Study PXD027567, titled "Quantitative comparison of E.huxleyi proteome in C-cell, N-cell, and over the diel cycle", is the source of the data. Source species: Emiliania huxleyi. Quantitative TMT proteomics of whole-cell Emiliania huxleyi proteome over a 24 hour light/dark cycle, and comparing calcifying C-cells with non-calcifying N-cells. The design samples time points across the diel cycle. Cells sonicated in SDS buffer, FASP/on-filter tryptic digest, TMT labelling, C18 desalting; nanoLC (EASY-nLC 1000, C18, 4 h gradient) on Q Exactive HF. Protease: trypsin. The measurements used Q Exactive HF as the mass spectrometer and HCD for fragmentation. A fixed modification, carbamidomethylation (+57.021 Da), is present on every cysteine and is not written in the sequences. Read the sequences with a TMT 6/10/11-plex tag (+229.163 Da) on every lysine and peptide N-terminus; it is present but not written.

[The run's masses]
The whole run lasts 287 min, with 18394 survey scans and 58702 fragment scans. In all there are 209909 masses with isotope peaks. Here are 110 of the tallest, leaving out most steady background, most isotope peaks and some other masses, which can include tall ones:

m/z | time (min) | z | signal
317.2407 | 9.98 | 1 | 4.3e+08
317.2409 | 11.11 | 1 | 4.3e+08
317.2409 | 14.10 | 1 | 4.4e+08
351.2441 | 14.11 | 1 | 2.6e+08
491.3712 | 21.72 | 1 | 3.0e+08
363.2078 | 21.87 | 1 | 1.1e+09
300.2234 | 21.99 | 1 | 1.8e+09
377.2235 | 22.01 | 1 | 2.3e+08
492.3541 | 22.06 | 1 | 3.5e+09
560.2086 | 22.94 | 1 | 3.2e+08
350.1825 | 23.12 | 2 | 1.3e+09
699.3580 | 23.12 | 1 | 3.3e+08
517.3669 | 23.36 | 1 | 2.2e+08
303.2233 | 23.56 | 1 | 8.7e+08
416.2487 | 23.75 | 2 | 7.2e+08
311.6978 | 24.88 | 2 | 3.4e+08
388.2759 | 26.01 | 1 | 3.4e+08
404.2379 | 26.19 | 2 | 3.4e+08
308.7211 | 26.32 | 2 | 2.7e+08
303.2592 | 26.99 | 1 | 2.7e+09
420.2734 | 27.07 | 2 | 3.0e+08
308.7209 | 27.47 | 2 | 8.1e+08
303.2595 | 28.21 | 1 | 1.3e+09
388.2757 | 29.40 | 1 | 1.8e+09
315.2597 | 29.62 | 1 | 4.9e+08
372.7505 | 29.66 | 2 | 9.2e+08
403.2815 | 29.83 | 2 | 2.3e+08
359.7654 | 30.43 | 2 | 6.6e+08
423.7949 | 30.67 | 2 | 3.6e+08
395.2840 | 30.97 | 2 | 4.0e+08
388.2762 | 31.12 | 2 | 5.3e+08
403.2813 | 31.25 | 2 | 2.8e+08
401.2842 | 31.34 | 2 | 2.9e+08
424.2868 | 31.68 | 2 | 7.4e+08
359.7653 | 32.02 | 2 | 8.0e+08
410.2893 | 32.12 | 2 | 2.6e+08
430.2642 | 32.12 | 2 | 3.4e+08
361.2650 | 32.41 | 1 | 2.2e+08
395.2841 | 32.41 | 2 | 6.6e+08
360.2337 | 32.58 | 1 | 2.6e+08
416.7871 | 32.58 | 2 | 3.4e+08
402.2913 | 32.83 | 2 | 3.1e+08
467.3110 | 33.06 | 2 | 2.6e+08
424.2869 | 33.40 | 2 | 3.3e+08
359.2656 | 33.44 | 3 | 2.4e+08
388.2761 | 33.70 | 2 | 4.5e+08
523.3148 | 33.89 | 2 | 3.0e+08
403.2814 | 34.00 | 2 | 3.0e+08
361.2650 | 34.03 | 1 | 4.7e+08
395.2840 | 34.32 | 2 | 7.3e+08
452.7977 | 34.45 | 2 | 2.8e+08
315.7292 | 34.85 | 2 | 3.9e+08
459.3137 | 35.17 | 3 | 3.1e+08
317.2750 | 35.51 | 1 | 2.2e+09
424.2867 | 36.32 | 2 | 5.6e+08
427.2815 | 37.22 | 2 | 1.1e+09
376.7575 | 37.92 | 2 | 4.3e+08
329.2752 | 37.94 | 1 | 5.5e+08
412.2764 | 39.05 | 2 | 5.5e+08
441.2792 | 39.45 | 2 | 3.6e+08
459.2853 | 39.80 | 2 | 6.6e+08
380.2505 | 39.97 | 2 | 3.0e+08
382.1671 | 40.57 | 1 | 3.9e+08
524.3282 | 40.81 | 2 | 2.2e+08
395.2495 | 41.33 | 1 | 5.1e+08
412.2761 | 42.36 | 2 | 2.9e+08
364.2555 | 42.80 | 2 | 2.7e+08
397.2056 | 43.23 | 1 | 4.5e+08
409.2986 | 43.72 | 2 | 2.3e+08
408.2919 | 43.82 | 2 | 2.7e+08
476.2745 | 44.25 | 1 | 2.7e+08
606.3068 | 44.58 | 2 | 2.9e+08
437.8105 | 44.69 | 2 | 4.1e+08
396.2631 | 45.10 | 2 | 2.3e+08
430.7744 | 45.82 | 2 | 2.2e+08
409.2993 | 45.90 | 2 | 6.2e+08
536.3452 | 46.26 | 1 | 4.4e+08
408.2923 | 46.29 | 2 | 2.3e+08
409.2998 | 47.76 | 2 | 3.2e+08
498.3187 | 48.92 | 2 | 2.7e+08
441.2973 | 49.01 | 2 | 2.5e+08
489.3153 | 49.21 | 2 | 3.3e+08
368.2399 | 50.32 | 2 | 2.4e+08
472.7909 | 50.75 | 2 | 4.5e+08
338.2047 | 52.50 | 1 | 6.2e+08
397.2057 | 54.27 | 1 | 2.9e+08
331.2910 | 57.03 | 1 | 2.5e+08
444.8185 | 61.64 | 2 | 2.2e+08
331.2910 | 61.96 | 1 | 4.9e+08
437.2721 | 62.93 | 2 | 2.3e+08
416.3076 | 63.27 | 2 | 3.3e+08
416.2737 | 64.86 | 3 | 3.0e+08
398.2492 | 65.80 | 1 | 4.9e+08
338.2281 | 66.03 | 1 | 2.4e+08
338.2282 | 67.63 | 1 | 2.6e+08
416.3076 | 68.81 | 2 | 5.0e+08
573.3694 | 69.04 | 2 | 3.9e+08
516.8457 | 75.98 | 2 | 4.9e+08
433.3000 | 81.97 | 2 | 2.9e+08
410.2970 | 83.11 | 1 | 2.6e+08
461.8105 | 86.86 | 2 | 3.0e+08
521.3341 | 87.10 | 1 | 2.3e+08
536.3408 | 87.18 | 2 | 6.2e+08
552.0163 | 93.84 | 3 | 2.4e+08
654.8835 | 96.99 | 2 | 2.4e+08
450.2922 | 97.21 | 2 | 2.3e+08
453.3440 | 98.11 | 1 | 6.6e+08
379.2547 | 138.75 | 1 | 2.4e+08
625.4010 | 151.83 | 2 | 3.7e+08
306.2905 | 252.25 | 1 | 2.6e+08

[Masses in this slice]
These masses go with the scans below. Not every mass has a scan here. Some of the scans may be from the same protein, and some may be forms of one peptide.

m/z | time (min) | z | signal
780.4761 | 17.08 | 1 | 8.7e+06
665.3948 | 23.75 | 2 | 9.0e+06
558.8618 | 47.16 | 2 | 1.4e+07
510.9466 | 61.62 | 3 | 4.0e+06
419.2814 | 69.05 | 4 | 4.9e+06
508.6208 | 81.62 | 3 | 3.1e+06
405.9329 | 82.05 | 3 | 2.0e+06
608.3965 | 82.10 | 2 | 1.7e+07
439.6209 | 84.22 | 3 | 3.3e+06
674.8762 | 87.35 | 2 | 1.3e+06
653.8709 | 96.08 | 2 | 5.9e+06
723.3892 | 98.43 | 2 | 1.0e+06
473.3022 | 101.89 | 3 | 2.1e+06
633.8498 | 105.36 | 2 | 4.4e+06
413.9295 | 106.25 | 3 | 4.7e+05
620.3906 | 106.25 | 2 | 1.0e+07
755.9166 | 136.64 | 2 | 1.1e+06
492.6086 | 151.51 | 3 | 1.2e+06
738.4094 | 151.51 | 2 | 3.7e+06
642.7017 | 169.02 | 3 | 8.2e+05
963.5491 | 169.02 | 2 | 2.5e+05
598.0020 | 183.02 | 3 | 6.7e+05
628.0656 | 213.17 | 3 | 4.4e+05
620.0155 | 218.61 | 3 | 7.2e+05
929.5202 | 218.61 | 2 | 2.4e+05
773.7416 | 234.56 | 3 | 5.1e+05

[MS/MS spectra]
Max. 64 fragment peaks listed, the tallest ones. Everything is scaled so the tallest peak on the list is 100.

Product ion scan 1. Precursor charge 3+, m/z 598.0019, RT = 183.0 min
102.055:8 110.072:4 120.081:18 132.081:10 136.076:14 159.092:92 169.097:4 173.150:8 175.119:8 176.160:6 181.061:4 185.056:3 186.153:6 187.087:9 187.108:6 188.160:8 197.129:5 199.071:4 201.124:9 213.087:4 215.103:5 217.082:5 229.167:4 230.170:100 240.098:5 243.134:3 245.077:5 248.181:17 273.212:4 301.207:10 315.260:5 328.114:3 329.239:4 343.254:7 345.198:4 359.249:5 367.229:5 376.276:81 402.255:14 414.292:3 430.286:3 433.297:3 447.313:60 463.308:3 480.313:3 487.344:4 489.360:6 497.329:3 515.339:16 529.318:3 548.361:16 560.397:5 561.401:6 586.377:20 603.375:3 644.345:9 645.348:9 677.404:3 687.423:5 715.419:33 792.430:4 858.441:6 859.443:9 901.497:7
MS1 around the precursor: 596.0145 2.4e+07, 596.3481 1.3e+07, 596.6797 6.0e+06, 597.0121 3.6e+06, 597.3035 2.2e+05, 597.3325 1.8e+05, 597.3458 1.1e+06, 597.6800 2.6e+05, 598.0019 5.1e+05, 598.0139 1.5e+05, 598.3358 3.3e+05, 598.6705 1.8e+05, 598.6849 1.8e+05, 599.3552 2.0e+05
Leading candidate: ATIAEWVDETAK
Chance of being right: 99%
Ions assigned: 230.170 -> intact tag | 159.092 -> immonium W | 376.276 -> y1 | 447.313 -> y2 | 715.419 -> b5 | 586.377 -> b4 | 548.361 -> y3 | 515.339 -> b3 | 402.255 -> b2 | 301.207 -> b1 | 102.055 -> immonium E | 901.497 -> b6 | 187.108 -> VD-CO internal | 245.077 -> DE internal | 217.082 -> DE-CO internal | 215.103 -> VD internal | 687.423 -> a5 | 359.249 -> y1-NH3 | 487.344 -> a3 | 273.212 -> a1 | 792.430 -> y5 | 677.404 -> y4 | 430.286 -> y2-NH3 | 497.329 -> b3-H2O
Probably mixed in: LADDVDLEQLAK, charge 3, m/z 596.68; its peaks: 414.292 -> b2 | 529.318 -> b3 | 560.397 -> y3 | 644.345 -> b4 | 858.441 -> b6

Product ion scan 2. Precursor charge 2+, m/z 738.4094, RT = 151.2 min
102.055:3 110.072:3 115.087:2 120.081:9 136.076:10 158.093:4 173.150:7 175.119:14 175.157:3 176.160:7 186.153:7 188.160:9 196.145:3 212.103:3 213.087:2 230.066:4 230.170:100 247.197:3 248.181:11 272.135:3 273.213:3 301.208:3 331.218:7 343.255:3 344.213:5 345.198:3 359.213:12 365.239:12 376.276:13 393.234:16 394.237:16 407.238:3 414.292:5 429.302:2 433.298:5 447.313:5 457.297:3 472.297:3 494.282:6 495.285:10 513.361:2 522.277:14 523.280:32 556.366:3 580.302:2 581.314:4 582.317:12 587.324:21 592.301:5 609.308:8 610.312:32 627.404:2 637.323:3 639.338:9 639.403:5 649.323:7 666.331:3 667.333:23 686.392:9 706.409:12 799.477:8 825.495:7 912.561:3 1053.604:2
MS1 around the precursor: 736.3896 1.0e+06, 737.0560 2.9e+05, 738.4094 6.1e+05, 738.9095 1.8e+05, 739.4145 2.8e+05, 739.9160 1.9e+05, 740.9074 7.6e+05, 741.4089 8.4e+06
Leading candidate: ELDVLLM[Oxidation]QNR
Chance of being right: 90%
Ions assigned: 230.170 -> intact tag | 587.324 -> b3 | 175.119 -> y1 | 359.213 -> b1 | 706.409 -> parent-CH4SO^2+ | 686.392 -> b4 | 799.477 -> b5 | 331.218 -> a1 | 825.495 -> y7-CH4SO | 158.093 -> y1-NH3 | 912.561 -> b6 | 102.055 -> immonium E | 472.297 -> b2 | 272.135 -> y2-NH3 | 1053.604 -> y9-CH4SO

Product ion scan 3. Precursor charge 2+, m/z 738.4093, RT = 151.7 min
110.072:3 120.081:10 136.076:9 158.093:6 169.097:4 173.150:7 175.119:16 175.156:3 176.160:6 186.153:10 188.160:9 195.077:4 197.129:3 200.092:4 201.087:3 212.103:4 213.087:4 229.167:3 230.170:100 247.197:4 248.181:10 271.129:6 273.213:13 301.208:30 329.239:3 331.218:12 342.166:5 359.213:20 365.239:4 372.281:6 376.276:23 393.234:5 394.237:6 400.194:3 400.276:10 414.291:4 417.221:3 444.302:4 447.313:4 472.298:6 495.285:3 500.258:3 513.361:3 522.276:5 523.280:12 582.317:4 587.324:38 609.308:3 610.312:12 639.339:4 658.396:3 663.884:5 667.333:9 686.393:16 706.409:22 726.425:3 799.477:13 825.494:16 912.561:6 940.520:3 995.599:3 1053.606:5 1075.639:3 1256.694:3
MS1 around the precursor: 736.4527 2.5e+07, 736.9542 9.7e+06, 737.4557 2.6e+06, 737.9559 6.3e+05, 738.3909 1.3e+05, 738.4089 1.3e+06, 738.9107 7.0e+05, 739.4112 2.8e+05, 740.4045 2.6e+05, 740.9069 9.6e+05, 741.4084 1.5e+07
The same precursor as scan 2. Shared peaks include that scan's b1, b2, b3, b4, b5, b6 and y1.
Leading candidate: ELDVLLM[Oxidation]QNR
Chance of being right: 99%
Ions assigned: 230.170 -> intact tag | 587.324 -> b3 | 706.409 -> parent-CH4SO^2+ | 359.213 -> b1 | 686.393 -> b4 | 175.119 -> y1 | 825.494 -> y7-CH4SO | 799.477 -> b5 | 331.218 -> a1 | 912.561 -> b6 | 472.298 -> b2 | 158.093 -> y1-NH3 | 1053.606 -> y9-CH4SO | 444.302 -> a2 | 500.258 -> y4-CH4SO | 940.520 -> y8-CH4SO | 726.425 -> y6-CH4SO | 417.221 -> y3 | 400.194 -> y3-NH3 | 995.599 -> b7-CH4SO | 658.396 -> a4

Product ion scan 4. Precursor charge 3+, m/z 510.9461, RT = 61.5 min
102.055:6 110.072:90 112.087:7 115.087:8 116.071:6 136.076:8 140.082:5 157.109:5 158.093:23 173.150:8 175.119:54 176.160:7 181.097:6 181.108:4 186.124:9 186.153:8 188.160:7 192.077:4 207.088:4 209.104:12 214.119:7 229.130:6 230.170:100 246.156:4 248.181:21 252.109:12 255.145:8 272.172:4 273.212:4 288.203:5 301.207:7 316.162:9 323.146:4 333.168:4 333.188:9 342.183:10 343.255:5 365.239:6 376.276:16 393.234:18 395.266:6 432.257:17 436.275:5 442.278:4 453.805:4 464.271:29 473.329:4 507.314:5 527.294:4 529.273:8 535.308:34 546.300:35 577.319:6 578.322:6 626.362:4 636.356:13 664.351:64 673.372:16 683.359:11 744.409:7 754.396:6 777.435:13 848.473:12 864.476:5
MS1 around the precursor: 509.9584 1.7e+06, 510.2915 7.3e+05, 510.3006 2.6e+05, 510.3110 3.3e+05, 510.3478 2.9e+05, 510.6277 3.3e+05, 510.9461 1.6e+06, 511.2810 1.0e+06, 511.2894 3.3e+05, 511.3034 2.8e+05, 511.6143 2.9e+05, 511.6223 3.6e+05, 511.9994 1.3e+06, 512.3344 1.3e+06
Leading candidate: YAAEIAHNVSAR
Chance of being right: 99%
Ions assigned: 230.170 -> intact tag | 110.072 -> immonium H | 664.351 -> b4 | 175.119 -> y1 | 546.300 -> y5 | 535.308 -> b3 | 464.271 -> b2 | 158.093 -> y1-NH3 | 393.234 -> b1 | 432.257 -> y4 | 636.356 -> a4 | 777.435 -> b5 | 209.104 -> AH internal | 252.109 -> HN internal | 848.473 -> b6 | 683.359 -> y6 | 342.183 -> y6^2+ | 333.188 -> y3 | 186.124 -> NV-CO internal | 316.162 -> y3-NH3 | 529.273 -> y5-NH3 | 136.076 -> immonium Y | 214.119 -> NV internal | 112.087 -> immonium R-NH3 | 365.239 -> a1 | 754.396 -> y7 | 229.130 -> y2-NH3 | 102.055 -> immonium E | 436.275 -> a2 | 157.109 -> y1-H2O | 507.314 -> a3 | 246.156 -> y2 | 323.146 -> AHN internal | 181.108 -> AH-CO internal

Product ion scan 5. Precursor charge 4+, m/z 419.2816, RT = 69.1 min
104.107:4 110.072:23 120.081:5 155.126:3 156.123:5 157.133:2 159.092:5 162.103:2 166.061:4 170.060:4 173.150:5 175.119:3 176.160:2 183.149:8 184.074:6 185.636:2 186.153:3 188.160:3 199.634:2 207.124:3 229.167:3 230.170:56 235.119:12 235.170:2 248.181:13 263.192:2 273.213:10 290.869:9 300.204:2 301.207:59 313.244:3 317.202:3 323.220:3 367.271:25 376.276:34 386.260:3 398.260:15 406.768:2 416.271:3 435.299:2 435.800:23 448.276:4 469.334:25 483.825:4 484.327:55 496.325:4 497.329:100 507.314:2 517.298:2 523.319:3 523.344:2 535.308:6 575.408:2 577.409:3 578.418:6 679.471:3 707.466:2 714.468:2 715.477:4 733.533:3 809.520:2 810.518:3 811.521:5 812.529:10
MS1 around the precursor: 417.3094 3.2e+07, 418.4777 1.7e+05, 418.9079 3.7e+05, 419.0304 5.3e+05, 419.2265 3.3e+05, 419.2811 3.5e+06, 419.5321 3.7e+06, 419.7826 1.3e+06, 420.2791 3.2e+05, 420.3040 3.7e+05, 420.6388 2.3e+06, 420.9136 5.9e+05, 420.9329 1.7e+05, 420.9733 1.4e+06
Leading candidate: APVPLPHKK
Chance of being right: 99%
Ions assigned: 497.329 -> b3 | 301.207 -> b1 | 230.170 -> intact tag | 484.327 -> y4^2+ | 376.276 -> y1 | 469.334 -> a3 | 367.271 -> y2^2+ | 435.800 -> y3^2+ | 110.072 -> immonium H | 398.260 -> b2 | 235.119 -> PH internal | 273.213 -> a1 | 290.869 -> y3^3+ | 323.220 -> y4^3+ | 733.533 -> y2 | 679.471 -> a5 | 207.124 -> PH-CO internal | 707.466 -> b5

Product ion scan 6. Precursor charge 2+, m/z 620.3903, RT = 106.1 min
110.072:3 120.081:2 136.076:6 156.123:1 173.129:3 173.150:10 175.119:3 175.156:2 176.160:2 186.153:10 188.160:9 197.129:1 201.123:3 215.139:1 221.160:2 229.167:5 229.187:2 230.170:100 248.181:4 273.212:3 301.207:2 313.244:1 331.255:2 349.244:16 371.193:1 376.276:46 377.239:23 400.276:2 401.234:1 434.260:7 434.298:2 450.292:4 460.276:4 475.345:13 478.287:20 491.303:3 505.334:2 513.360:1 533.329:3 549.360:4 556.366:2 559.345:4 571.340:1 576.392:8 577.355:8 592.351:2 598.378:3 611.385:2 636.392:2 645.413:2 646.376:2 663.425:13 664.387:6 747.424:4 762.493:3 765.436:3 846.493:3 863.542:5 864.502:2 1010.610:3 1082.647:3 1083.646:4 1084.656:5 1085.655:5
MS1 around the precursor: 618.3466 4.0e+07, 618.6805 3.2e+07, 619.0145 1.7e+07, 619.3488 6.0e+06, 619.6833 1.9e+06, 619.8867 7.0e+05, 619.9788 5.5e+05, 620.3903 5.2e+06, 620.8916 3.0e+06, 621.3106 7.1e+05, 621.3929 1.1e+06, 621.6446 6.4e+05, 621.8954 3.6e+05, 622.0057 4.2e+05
Leading candidate: FTVSTVK
Chance of being right: 99%
Ions assigned: 230.170 -> intact tag | 376.276 -> y1 | 377.239 -> b1 | 478.287 -> b2 | 349.244 -> a1 | 663.425 -> y4 | 475.345 -> y2 | 576.392 -> y3 | 577.355 -> b3 | 664.387 -> b4 | 863.542 -> y6 | 549.360 -> a3 | 460.276 -> b2-H2O | 559.345 -> b3-H2O | 450.292 -> a2 | 747.424 -> b5-H2O | 765.436 -> b5 | 762.493 -> y5 | 173.129 -> TV-CO internal | 201.123 -> TV internal | 846.493 -> b6-H2O | 646.376 -> b4-H2O | 864.502 -> b6 | 120.081 -> immonium F | 636.392 -> a4 | 611.385 -> parent-H2O^2+ | 645.413 -> y4-H2O

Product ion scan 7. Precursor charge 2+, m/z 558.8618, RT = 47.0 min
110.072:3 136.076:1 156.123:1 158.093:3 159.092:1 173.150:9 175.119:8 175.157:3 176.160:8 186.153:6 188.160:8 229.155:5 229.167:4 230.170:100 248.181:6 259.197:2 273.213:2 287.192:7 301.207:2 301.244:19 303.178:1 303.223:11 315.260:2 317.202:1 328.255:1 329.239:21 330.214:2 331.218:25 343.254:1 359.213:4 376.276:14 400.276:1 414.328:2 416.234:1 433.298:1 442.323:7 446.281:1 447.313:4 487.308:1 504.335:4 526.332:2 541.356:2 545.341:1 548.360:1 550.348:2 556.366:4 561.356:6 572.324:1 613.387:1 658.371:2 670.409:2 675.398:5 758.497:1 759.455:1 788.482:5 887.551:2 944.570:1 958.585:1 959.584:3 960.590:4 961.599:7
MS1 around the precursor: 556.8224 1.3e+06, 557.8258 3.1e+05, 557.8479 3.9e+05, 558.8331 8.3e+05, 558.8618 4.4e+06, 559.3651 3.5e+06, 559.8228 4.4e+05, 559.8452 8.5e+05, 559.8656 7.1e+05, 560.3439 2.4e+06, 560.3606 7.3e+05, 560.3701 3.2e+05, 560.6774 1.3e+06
Leading candidate: VLNGGAK
Chance of being right: 99%
Ions assigned: 230.170 -> intact tag | 329.239 -> b1 | 301.244 -> a1 | 376.276 -> y1 | 442.323 -> b2 | 561.356 -> y4 | 788.482 -> y6 | 675.398 -> y5 | 447.313 -> y2 | 556.366 -> b3 | 504.335 -> y3 | 658.371 -> y5-NH3 | 670.409 -> b5 | 550.348 -> parent-NH3^2+ | 414.328 -> a2 | 613.387 -> b4 | 487.308 -> y3-NH3

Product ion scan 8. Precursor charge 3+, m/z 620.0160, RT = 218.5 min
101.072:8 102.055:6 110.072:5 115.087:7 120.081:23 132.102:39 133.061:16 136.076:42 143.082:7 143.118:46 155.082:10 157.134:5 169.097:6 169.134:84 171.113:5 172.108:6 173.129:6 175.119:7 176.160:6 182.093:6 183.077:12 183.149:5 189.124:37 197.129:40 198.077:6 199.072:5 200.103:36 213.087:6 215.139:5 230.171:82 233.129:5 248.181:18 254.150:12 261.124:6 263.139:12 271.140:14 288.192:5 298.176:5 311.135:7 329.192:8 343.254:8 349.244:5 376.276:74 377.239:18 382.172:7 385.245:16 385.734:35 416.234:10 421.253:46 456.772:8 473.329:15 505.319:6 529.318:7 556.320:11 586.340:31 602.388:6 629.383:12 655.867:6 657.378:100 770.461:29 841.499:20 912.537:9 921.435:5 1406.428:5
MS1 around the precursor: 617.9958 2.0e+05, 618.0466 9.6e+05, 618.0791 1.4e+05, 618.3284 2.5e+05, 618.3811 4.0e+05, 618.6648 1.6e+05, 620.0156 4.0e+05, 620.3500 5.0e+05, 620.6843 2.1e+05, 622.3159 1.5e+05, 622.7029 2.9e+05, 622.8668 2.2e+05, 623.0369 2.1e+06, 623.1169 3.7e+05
Leading candidate: GELGALAAQAQAYPVGL
Chance of being right: 99%
Ions assigned: 657.378 -> b5 | 230.171 -> intact tag | 136.076 -> immonium Y | 132.102 -> y1 | 189.124 -> y2 | 586.340 -> b4 | 770.461 -> b6 | 841.499 -> b7 | 385.245 -> y4 | 271.140 -> AAQ internal | 629.383 -> a5 | 254.150 -> PVG internal | 416.234 -> b2 | 912.537 -> b8 | 101.072 -> immonium Q | 529.318 -> b3 | 102.055 -> immonium E | 288.192 -> y3 | 171.113 -> y2-H2O

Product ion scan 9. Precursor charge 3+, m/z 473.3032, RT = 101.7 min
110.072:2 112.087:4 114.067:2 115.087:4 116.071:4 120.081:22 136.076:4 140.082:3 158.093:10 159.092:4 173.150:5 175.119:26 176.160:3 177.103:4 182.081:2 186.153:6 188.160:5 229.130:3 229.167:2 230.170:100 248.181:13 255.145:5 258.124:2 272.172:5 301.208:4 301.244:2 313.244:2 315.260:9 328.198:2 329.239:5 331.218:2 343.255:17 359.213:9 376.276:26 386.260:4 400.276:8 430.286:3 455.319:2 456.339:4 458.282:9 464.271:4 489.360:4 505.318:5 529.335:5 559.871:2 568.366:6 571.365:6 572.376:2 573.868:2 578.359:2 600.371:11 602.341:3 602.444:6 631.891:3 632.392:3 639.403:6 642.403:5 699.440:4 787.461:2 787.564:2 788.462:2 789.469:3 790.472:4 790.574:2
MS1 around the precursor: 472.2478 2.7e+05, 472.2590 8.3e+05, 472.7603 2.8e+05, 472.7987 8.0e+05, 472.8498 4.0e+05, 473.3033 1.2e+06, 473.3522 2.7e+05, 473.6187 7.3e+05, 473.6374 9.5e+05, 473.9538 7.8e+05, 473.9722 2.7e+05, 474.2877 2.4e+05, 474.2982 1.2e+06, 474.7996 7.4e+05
Leading candidate: EVLAFKPR
Chance of being right: 99%
Ions assigned: 230.170 -> intact tag | 175.119 -> y1 | 120.081 -> immonium F | 158.093 -> y1-NH3 | 458.282 -> b2 | 359.213 -> b1 | 571.365 -> b3 | 642.403 -> b4 | 272.172 -> y2 | 255.145 -> y2-NH3 | 112.087 -> immonium R-NH3 | 430.286 -> a2 | 789.469 -> b5 | 573.868 -> b6^2+ | 331.218 -> a1

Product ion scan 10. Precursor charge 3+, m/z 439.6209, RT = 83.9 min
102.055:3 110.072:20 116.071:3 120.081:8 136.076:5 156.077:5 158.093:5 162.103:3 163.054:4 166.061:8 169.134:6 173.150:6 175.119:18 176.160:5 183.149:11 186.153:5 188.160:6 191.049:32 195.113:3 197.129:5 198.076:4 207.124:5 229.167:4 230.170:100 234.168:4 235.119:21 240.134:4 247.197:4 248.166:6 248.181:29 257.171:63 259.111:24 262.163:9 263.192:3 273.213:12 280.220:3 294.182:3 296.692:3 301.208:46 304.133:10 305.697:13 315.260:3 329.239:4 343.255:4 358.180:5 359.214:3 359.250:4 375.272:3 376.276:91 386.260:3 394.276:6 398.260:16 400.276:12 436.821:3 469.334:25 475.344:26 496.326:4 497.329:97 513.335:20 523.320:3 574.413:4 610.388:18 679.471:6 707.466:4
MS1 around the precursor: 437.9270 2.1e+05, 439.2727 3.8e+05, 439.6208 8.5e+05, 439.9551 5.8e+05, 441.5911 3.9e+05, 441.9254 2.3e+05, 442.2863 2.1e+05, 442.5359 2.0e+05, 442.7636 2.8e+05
Compared with scan 5, this peptide measures about 357.26 Da lighter. The peaks in common include that scan's b1, b2, b3, b5 and y1. Shifted by that mass, divided by the ion's charge: scan 5's y3^2+ to 257.171 (y2^2+ here), y4^2+ to 305.697 (y3^2+ here).
Leading candidate: APVPLPHK
Chance of being right: 75%
Could also be: something else (prob. 25%)
Ions assigned: 230.170 -> intact tag | 497.329 -> b3 | 376.276 -> y1 | 257.171 -> y2^2+ | 301.208 -> b1 | 469.334 -> a3 | 235.119 -> PH internal | 513.335 -> y2 | 110.072 -> immonium H | 610.388 -> y3 | 398.260 -> b2 | 305.697 -> y3^2+ | 273.213 -> a1 | 679.471 -> a5 | 169.134 -> PV-CO internal | 207.124 -> PH-CO internal | 197.129 -> PV internal | 707.466 -> b5 | 359.250 -> y1-NH3 | 294.182 -> PVP internal

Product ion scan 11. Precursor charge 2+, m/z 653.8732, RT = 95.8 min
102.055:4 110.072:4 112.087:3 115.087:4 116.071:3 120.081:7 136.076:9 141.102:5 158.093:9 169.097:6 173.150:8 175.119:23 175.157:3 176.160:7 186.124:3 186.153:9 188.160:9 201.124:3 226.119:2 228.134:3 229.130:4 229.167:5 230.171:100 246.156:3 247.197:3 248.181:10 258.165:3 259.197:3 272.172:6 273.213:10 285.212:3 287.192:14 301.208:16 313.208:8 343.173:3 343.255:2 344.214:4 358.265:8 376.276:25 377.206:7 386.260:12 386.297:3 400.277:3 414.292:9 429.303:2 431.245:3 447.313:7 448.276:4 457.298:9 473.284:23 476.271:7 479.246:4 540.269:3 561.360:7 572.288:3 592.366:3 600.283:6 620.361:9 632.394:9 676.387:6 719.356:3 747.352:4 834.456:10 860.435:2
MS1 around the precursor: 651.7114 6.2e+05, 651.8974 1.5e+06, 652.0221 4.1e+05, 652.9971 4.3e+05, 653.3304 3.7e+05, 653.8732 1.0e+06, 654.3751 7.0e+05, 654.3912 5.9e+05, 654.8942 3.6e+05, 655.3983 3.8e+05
Leading candidate: GVAYVDLNAR
Chance of being right: 99%
Ions assigned: 230.171 -> intact tag | 175.119 -> y1 | 473.284 -> y4 | 287.192 -> b1 | 386.260 -> b2 | 834.456 -> b6 | 158.093 -> y1-NH3 | 620.361 -> b4 | 136.076 -> immonium Y | 457.298 -> b3 | 358.265 -> a2 | 229.130 -> y2-NH3 | 259.197 -> a1 | 246.156 -> y2 | 343.173 -> y3-NH3 | 592.366 -> a4 | 112.087 -> immonium R-NH3 | 429.303 -> a3

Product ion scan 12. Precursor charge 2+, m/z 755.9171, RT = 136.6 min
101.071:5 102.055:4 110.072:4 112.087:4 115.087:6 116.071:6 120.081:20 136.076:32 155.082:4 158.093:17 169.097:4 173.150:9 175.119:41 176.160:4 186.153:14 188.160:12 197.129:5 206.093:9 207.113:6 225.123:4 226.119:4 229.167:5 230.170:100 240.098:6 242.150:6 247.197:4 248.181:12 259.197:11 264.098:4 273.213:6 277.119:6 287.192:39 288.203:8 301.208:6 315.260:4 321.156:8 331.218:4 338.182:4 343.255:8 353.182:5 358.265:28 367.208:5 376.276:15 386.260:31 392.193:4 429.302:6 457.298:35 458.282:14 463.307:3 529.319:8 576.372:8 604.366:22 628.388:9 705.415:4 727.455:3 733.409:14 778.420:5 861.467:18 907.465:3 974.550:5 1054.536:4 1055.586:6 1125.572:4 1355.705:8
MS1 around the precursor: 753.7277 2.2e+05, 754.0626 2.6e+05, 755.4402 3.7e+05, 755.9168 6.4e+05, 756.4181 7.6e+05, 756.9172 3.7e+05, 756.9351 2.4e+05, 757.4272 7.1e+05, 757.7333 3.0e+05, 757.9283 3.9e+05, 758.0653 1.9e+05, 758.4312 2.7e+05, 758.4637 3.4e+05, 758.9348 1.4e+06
Leading candidate: GVAFEQLQAYR
Chance of being right: 99%
Ions assigned: 230.170 -> intact tag | 175.119 -> y1 | 287.192 -> b1 | 457.298 -> b3 | 136.076 -> immonium Y | 386.260 -> b2 | 358.265 -> a2 | 604.366 -> b4 | 120.081 -> immonium F | 861.467 -> b6 | 158.093 -> y1-NH3 | 733.409 -> b5 | 259.197 -> a1 | 321.156 -> y2-NH3 | 576.372 -> a4 | 277.119 -> FE internal | 429.302 -> a3 | 242.150 -> QL internal | 101.071 -> immonium Q | 778.420 -> y6 | 974.550 -> b7 | 1125.572 -> y9 | 392.193 -> y3-NH3 | 705.415 -> a5 | 338.182 -> y2 | 112.087 -> immonium R-NH3 | 1054.536 -> y8 | 102.055 -> immonium E | 907.465 -> y7

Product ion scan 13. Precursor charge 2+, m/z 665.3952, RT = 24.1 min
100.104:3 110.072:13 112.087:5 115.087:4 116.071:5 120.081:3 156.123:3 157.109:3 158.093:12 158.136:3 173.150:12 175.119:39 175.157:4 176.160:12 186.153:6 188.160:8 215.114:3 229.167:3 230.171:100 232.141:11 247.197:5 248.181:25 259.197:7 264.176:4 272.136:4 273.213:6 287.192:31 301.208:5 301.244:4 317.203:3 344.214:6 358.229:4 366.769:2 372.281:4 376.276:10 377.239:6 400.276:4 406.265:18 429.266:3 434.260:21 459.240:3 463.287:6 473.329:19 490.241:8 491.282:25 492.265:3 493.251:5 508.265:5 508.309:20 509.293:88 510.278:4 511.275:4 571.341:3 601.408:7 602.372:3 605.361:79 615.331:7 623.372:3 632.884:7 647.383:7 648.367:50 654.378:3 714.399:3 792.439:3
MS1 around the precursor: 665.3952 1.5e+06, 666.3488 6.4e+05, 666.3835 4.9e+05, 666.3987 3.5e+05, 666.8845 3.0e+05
Leading candidate: not identified

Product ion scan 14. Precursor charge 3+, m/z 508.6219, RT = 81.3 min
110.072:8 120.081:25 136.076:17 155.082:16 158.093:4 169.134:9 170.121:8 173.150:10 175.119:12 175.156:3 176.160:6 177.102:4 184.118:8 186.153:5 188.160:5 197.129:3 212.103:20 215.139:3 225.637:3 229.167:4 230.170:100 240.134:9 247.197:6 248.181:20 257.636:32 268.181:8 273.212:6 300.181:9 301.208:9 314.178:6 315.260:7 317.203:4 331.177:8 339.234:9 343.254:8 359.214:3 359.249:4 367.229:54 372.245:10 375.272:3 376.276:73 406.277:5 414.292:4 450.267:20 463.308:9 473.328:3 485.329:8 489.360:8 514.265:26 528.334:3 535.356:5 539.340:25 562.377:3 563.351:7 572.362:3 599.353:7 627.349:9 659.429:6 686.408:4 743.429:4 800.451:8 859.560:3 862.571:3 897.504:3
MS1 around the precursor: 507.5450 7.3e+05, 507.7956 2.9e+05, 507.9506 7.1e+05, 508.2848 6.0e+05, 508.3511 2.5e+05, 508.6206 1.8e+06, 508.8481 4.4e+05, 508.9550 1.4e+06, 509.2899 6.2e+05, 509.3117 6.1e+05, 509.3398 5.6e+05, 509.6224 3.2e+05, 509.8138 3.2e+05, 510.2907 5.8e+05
Leading candidate: HM[Oxidation]LPGGFYK
Chance of being right: 99%
Ions assigned: 230.170 -> intact tag | 376.276 -> y1 | 367.229 -> b1 | 257.636 -> b2^2+ | 514.265 -> b2 | 120.081 -> immonium F | 539.340 -> y2 | 450.267 -> b2-CH4SO | 212.103 -> PGG internal | 136.076 -> immonium Y | 155.082 -> PG internal | 627.349 -> b3 | 339.234 -> a1 | 184.118 -> b1^2+ | 800.451 -> y5 | 110.072 -> immonium H | 563.351 -> b3-CH4SO | 599.353 -> a3 | 314.178 -> b3^2+ | 743.429 -> y4 | 359.249 -> y1-NH3 | 686.408 -> y3 | 897.504 -> y6

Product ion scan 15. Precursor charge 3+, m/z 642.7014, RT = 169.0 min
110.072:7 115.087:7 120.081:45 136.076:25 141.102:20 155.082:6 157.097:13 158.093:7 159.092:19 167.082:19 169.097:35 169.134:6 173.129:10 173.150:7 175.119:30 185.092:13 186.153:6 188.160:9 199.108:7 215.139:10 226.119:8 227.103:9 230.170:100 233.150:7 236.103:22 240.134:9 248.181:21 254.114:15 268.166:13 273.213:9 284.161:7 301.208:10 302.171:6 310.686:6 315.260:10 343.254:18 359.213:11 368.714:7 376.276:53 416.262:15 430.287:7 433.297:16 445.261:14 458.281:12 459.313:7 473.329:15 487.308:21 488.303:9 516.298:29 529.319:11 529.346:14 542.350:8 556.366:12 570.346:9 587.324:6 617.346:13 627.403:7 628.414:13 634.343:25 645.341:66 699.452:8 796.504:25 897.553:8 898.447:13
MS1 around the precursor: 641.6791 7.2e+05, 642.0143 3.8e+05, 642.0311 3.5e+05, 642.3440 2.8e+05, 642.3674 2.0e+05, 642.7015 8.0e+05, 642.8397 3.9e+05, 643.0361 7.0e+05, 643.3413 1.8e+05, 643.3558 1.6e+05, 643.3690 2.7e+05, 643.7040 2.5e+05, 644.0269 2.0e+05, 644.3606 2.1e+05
Leading candidate: ASGAEPSSITPAVIGALR
Chance of being right: 99%
Ions assigned: 230.170 -> intact tag | 645.341 -> b5 | 175.119 -> y1 | 516.298 -> b4 | 796.504 -> y8 | 416.262 -> y4 | 445.261 -> b3 | 529.346 -> y5 | 898.447 -> b8-H2O | 617.346 -> a5 | 268.166 -> PAV internal | 628.414 -> y6 | 301.208 -> b1 | 273.213 -> a1 | 488.303 -> a4 | 897.553 -> y9 | 699.452 -> y7 | 284.161 -> SIT-H2O internal | 158.093 -> y1-NH3 | 302.171 -> SIT internal

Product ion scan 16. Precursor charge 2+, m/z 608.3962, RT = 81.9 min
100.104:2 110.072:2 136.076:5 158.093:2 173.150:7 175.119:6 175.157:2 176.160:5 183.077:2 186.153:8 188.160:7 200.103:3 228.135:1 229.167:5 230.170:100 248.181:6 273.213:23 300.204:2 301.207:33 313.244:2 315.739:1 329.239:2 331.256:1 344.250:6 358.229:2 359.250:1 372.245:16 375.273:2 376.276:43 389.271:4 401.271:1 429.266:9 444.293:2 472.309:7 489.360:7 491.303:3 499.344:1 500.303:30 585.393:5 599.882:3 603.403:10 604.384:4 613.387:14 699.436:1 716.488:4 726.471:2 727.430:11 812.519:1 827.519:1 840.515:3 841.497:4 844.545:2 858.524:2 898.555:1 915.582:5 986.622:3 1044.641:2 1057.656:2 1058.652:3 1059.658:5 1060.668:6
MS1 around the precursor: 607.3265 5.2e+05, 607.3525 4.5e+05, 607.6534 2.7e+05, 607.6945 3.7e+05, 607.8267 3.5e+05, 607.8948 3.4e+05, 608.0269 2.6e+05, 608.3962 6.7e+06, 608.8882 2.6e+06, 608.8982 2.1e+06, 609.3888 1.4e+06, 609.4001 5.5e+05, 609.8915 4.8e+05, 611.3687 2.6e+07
Leading candidate: AAQLNIK
Chance of being right: 99%
Ions assigned: 230.170 -> intact tag | 376.276 -> y1 | 301.207 -> b1 | 500.303 -> b3 | 273.213 -> a1 | 372.245 -> b2 | 613.387 -> b4 | 727.430 -> b5 | 603.403 -> y3 | 489.360 -> y2 | 472.309 -> a3 | 344.250 -> a2 | 915.582 -> y6 | 585.393 -> y3-H2O | 716.488 -> y4 | 200.103 -> AQ internal | 599.882 -> parent-NH3^2+ | 840.515 -> b6 | 844.545 -> y5 | 359.250 -> y1-NH3 | 827.519 -> y5-NH3 | 699.436 -> a5 | 812.519 -> a6 | 898.555 -> y6-NH3 | 228.135 -> LN internal

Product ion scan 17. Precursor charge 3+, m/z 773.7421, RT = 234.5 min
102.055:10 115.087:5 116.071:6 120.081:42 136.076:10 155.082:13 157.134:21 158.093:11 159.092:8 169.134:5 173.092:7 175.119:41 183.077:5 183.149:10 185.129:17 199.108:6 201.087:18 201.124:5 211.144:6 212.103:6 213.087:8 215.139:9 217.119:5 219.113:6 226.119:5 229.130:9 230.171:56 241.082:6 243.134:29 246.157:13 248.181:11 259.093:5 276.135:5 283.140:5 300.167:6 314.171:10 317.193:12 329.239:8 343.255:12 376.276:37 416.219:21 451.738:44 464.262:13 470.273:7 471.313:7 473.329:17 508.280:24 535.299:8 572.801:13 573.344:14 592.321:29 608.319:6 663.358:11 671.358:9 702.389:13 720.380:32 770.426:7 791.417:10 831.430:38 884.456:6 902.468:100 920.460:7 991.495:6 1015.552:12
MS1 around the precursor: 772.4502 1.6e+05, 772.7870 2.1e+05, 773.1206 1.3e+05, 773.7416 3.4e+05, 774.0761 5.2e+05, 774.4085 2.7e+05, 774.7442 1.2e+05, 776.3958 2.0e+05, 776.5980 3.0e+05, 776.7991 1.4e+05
Leading candidate: LTEEEALEALAEAGAGAFAAR
Chance of being right: 99%
Ions assigned: 902.468 -> b6 | 230.171 -> intact tag | 120.081 -> immonium F | 175.119 -> y1 | 831.430 -> b5 | 720.380 -> y8 | 243.134 -> LE internal | 592.321 -> y6 | 157.134 -> AL-CO internal | 201.087 -> EA internal | 185.129 -> AL internal | 573.344 -> b3 | 246.157 -> y2 | 702.389 -> b4 | 464.262 -> y4 | 1015.552 -> b7 | 343.255 -> b1 | 317.193 -> y3 | 663.358 -> y7 | 158.093 -> y1-NH3 | 102.055 -> immonium E | 314.171 -> EAL internal | 791.417 -> y9 | 215.139 -> LE-CO internal | 229.130 -> y2-NH3 | 535.299 -> y5 | 920.460 -> y10 | 173.092 -> EA-CO internal | 991.495 -> y11 | 884.456 -> b6-H2O | 219.113 -> AF internal | 300.167 -> y3-NH3 | 241.082 -> EE-H2O internal | 276.135 -> GAF internal | 183.077 -> EA-H2O internal | 259.093 -> EE internal

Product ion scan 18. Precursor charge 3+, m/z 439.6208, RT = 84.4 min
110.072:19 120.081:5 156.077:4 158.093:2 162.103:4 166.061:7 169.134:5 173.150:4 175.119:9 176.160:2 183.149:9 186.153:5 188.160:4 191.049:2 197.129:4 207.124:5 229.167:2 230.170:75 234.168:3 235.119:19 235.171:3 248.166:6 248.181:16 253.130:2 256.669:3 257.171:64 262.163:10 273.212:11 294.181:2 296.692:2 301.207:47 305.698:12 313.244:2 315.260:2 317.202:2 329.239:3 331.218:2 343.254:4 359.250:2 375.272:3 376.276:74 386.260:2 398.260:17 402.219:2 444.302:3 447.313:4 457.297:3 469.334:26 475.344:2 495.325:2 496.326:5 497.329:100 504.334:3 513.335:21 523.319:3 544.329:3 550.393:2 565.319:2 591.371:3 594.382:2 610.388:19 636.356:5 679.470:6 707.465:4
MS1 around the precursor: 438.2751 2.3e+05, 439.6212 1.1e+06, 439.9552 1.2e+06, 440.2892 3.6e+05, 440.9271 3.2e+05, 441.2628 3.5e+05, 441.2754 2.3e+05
Compared with scan 5, this peptide measures about 357.26 Da lighter. The peaks in common include scan 5's b1, b2, b3, b5 and y1. Moved by the same mass, divided by the ion's charge: scan 5's y3^2+ to 257.171 (y2^2+ here), y4^2+ to 305.698 (y3^2+ here).
Leading candidate: APVPLPHK
Chance of being right: 99%
Ions assigned: 497.329 -> b3 | 230.170 -> intact tag | 376.276 -> y1 | 257.171 -> y2^2+ | 301.207 -> b1 | 469.334 -> a3 | 513.335 -> y2 | 610.388 -> y3 | 110.072 -> immonium H | 235.119 -> PH internal | 398.260 -> b2 | 305.698 -> y3^2+ | 273.212 -> a1 | 679.470 -> a5 | 169.134 -> PV-CO internal | 207.124 -> PH-CO internal | 707.465 -> b5 | 197.129 -> PV internal | 594.382 -> b4 | 294.181 -> PVP internal | 495.325 -> y2-H2O | 359.250 -> y1-NH3

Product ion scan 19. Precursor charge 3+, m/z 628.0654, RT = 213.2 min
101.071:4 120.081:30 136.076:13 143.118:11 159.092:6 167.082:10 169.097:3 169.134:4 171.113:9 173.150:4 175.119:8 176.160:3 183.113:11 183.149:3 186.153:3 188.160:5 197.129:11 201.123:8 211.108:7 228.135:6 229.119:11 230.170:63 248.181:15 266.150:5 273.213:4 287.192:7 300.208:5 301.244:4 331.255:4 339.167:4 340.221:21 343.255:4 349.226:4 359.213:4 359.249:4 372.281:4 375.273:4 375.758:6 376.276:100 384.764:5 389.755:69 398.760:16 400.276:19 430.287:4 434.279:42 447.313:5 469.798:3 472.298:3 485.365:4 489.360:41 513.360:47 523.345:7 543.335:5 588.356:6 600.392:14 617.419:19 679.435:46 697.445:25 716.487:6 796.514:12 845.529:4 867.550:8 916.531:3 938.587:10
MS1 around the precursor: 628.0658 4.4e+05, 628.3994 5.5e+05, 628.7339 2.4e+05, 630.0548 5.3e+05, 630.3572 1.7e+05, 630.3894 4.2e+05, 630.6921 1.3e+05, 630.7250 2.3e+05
Leading candidate: GLLPSVAAVEVQLK
Chance of being right: 99%
Ions assigned: 376.276 -> y1 | 230.170 -> intact tag | 513.360 -> b3 | 679.435 -> b5-H2O | 489.360 -> y2 | 697.445 -> b5 | 617.419 -> y3 | 400.276 -> b2 | 600.392 -> y3-NH3 | 796.514 -> b6 | 143.118 -> VA-CO internal | 229.119 -> VE internal | 938.587 -> b8 | 171.113 -> VA internal | 867.550 -> b7 | 201.123 -> VE-CO internal | 211.108 -> VE-H2O internal | 287.192 -> b1 | 228.135 -> VQ internal | 716.487 -> y4 | 485.365 -> a3 | 372.281 -> a2 | 101.071 -> immonium Q | 359.249 -> y1-NH3 | 845.529 -> y5

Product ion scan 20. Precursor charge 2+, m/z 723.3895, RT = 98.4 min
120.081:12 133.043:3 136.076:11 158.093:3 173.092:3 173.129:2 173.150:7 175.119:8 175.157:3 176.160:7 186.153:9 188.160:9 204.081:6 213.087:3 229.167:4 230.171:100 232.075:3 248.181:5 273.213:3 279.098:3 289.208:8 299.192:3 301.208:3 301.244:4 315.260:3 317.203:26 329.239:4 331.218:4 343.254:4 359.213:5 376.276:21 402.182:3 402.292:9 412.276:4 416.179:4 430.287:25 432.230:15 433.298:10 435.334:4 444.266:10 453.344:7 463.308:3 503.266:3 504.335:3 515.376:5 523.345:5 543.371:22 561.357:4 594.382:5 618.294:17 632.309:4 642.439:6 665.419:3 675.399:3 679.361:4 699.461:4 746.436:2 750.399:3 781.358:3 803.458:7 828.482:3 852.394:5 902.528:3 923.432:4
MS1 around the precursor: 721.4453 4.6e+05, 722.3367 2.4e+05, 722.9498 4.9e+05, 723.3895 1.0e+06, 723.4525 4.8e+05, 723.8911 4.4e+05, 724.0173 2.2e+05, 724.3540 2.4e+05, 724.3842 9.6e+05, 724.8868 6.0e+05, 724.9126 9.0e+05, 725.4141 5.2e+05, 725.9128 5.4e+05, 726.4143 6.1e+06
Leading candidate: SDADYAAFK
Chance of being right: 99%
Ions assigned: 230.171 -> intact tag | 317.203 -> b1 | 376.276 -> y1 | 618.294 -> b4 | 432.230 -> b2 | 120.081 -> immonium F | 136.076 -> immonium Y | 289.208 -> a1 | 523.345 -> y2 | 594.382 -> y3 | 852.394 -> b6 | 923.432 -> b7 | 781.358 -> b5 | 828.482 -> y5 | 503.266 -> b3 | 665.419 -> y4

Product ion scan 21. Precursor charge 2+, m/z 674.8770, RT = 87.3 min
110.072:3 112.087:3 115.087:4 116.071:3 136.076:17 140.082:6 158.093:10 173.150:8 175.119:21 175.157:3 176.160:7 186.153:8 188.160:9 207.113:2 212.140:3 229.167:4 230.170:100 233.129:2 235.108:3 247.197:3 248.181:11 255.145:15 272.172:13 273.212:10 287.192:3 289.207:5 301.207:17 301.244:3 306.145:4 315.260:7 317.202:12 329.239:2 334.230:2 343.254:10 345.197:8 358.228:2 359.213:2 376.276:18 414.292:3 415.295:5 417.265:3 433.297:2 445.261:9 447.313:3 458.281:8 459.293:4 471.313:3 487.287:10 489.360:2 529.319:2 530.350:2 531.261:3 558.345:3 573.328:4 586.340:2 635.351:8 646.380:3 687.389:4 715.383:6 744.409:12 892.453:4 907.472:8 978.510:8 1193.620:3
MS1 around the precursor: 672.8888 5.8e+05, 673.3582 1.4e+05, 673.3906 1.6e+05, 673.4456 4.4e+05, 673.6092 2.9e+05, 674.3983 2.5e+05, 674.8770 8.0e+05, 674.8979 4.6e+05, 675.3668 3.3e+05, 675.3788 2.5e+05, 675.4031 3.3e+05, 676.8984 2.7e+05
Leading candidate: SQLDAYAVPR
Chance of being right: 99%
Ions assigned: 230.170 -> intact tag | 175.119 -> y1 | 136.076 -> immonium Y | 255.145 -> y2-NH3 | 272.172 -> y2 | 317.202 -> b1 | 744.409 -> b5 | 158.093 -> y1-NH3 | 445.261 -> b2 | 978.510 -> b7 | 907.472 -> b6 | 289.207 -> a1 | 306.145 -> AYA internal | 558.345 -> b3 | 417.265 -> a2 | 112.087 -> immonium R-NH3 | 530.350 -> a3
Probably mixed in: LDAGEPYTVR, charge 2, m/z 675.37; its peaks: 458.281 -> b2 | 529.319 -> b3 | 586.340 -> b4 | 635.351 -> y5 | 715.383 -> b5 | 892.453 -> y8

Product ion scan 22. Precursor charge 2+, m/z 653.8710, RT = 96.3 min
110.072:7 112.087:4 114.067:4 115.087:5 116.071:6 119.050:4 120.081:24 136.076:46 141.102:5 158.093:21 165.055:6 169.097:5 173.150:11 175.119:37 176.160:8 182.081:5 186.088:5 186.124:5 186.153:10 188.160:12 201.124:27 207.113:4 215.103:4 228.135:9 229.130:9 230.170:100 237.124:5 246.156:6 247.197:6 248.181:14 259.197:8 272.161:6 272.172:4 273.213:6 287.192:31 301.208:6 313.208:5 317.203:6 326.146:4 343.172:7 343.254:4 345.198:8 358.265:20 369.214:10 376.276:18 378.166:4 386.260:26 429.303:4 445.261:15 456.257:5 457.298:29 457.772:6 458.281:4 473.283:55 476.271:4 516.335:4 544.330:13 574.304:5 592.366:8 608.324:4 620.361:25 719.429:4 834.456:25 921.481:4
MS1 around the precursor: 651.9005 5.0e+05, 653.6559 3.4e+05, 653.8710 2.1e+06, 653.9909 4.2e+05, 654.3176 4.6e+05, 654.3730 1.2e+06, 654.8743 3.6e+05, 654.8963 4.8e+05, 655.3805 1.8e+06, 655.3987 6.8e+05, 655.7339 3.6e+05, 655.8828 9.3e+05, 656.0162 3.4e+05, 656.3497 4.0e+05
Same precursor as scan 11. Recurring here: that scan's b1, b2, b3, b4, b6, y1, y2 and y4.
Leading candidate: GVAYVDLNAR
Chance of being right: 99%
Ions assigned: 230.170 -> intact tag | 473.283 -> y4 | 136.076 -> immonium Y | 175.119 -> y1 | 287.192 -> b1 | 457.298 -> b3 | 386.260 -> b2 | 620.361 -> b4 | 834.456 -> b6 | 158.093 -> y1-NH3 | 358.265 -> a2 | 229.130 -> y2-NH3 | 228.135 -> LN internal | 592.366 -> a4 | 259.197 -> a1 | 343.172 -> y3-NH3 | 246.156 -> y2 | 186.088 -> NA internal | 456.257 -> y4-NH3 | 921.481 -> y8 | 112.087 -> immonium R-NH3 | 719.429 -> b5 | 429.303 -> a3 | 378.166 -> YVD internal | 215.103 -> VD internal

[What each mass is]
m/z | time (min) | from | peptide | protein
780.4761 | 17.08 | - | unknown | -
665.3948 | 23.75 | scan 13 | unknown | -
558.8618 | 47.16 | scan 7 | VLNGGAK | 60S ribosomal protein L32 (R1F8R6)
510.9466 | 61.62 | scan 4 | YAAEIAHNVSAR | 60S ribosomal protein L32 (R1F8R6)
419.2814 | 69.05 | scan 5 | APVPLPHKK | 60S ribosomal protein L32 (R1F8R6)
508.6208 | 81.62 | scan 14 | HM[Oxidation]LPGGFYK | 60S ribosomal protein L32 (R1F8R6)
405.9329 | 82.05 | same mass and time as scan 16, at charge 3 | AAQLNIK | 60S ribosomal protein L32 (R1F8R6)
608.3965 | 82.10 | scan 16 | AAQLNIK | 60S ribosomal protein L32 (R1F8R6)
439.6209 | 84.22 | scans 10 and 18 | APVPLPHK | 60S ribosomal protein L32 (R1F8R6)
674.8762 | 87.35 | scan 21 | SQLDAYAVPR | Carrier domain-containing protein (A0A7S3RVK7)
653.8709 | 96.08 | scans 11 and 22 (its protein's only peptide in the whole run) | GVAYVDLNAR | Carboxylesterase type B domain-containing protein (R1E5Y5) (rests on one peptide)
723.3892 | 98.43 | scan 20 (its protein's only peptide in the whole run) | SDADYAAFK | Ribosome maturation factor RimP (A0A7S3SP66) (rests on one peptide)
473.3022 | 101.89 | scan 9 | EVLAFKPR | Carrier domain-containing protein (A0A7S3RVK7)
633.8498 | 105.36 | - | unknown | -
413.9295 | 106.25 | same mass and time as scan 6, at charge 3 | FTVSTVK | 60S ribosomal protein L32 (R1F8R6)
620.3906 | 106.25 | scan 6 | FTVSTVK | 60S ribosomal protein L32 (R1F8R6)
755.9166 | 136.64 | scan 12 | GVAFEQLQAYR | Carrier domain-containing protein (A0A7S3RVK7)
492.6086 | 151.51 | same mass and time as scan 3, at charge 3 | ELDVLLM[Oxidation]QNR | 60S ribosomal protein L32 (R1F8R6)
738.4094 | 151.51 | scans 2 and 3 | ELDVLLM[Oxidation]QNR | 60S ribosomal protein L32 (R1F8R6)
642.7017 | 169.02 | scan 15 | ASGAEPSSITPAVIGALR | Carrier domain-containing protein (A0A7S3RVK7)
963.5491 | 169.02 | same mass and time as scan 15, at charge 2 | ASGAEPSSITPAVIGALR | Carrier domain-containing protein (A0A7S3RVK7)
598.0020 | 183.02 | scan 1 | ATIAEWVDETAK | Carrier domain-containing protein (A0A7S3RVK7)
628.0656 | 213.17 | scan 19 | GLLPSVAAVEVQLK | Carrier domain-containing protein (A0A7S3RVK7)
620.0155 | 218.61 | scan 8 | GELGALAAQAQAYPVGL | Carrier domain-containing protein (A0A7S3RVK7)
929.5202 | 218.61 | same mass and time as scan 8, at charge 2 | GELGALAAQAQAYPVGL | Carrier domain-containing protein (A0A7S3RVK7)
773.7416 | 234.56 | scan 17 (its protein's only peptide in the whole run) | LTEEEALEALAEAGAGAFAAR | Glutaredoxin-like protein (A0A7S3W1N2) (rests on one peptide)

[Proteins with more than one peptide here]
- Scans 1, 8, 9, 12, 15, 19 and 21: 7 peptides of Carrier domain-containing protein (EHUX00137_LOCUS8379, A0A7S3RVK7). These scans cover residues 221-240, 410-423, 548-557, 904-921, 1054-1064 and 1080-1096 of its 1096 residues.
- Scans 2, 3, 4, 5, 6, 7, 14, 16 and 18: 8 peptides of 60S ribosomal protein L32 (EMIHUDRAFT_351999, R1F8R6). These scans cover residues 2-10, 67-92, 94-105 and 114-127 of its 134 residues. Scan 10 may belong here too.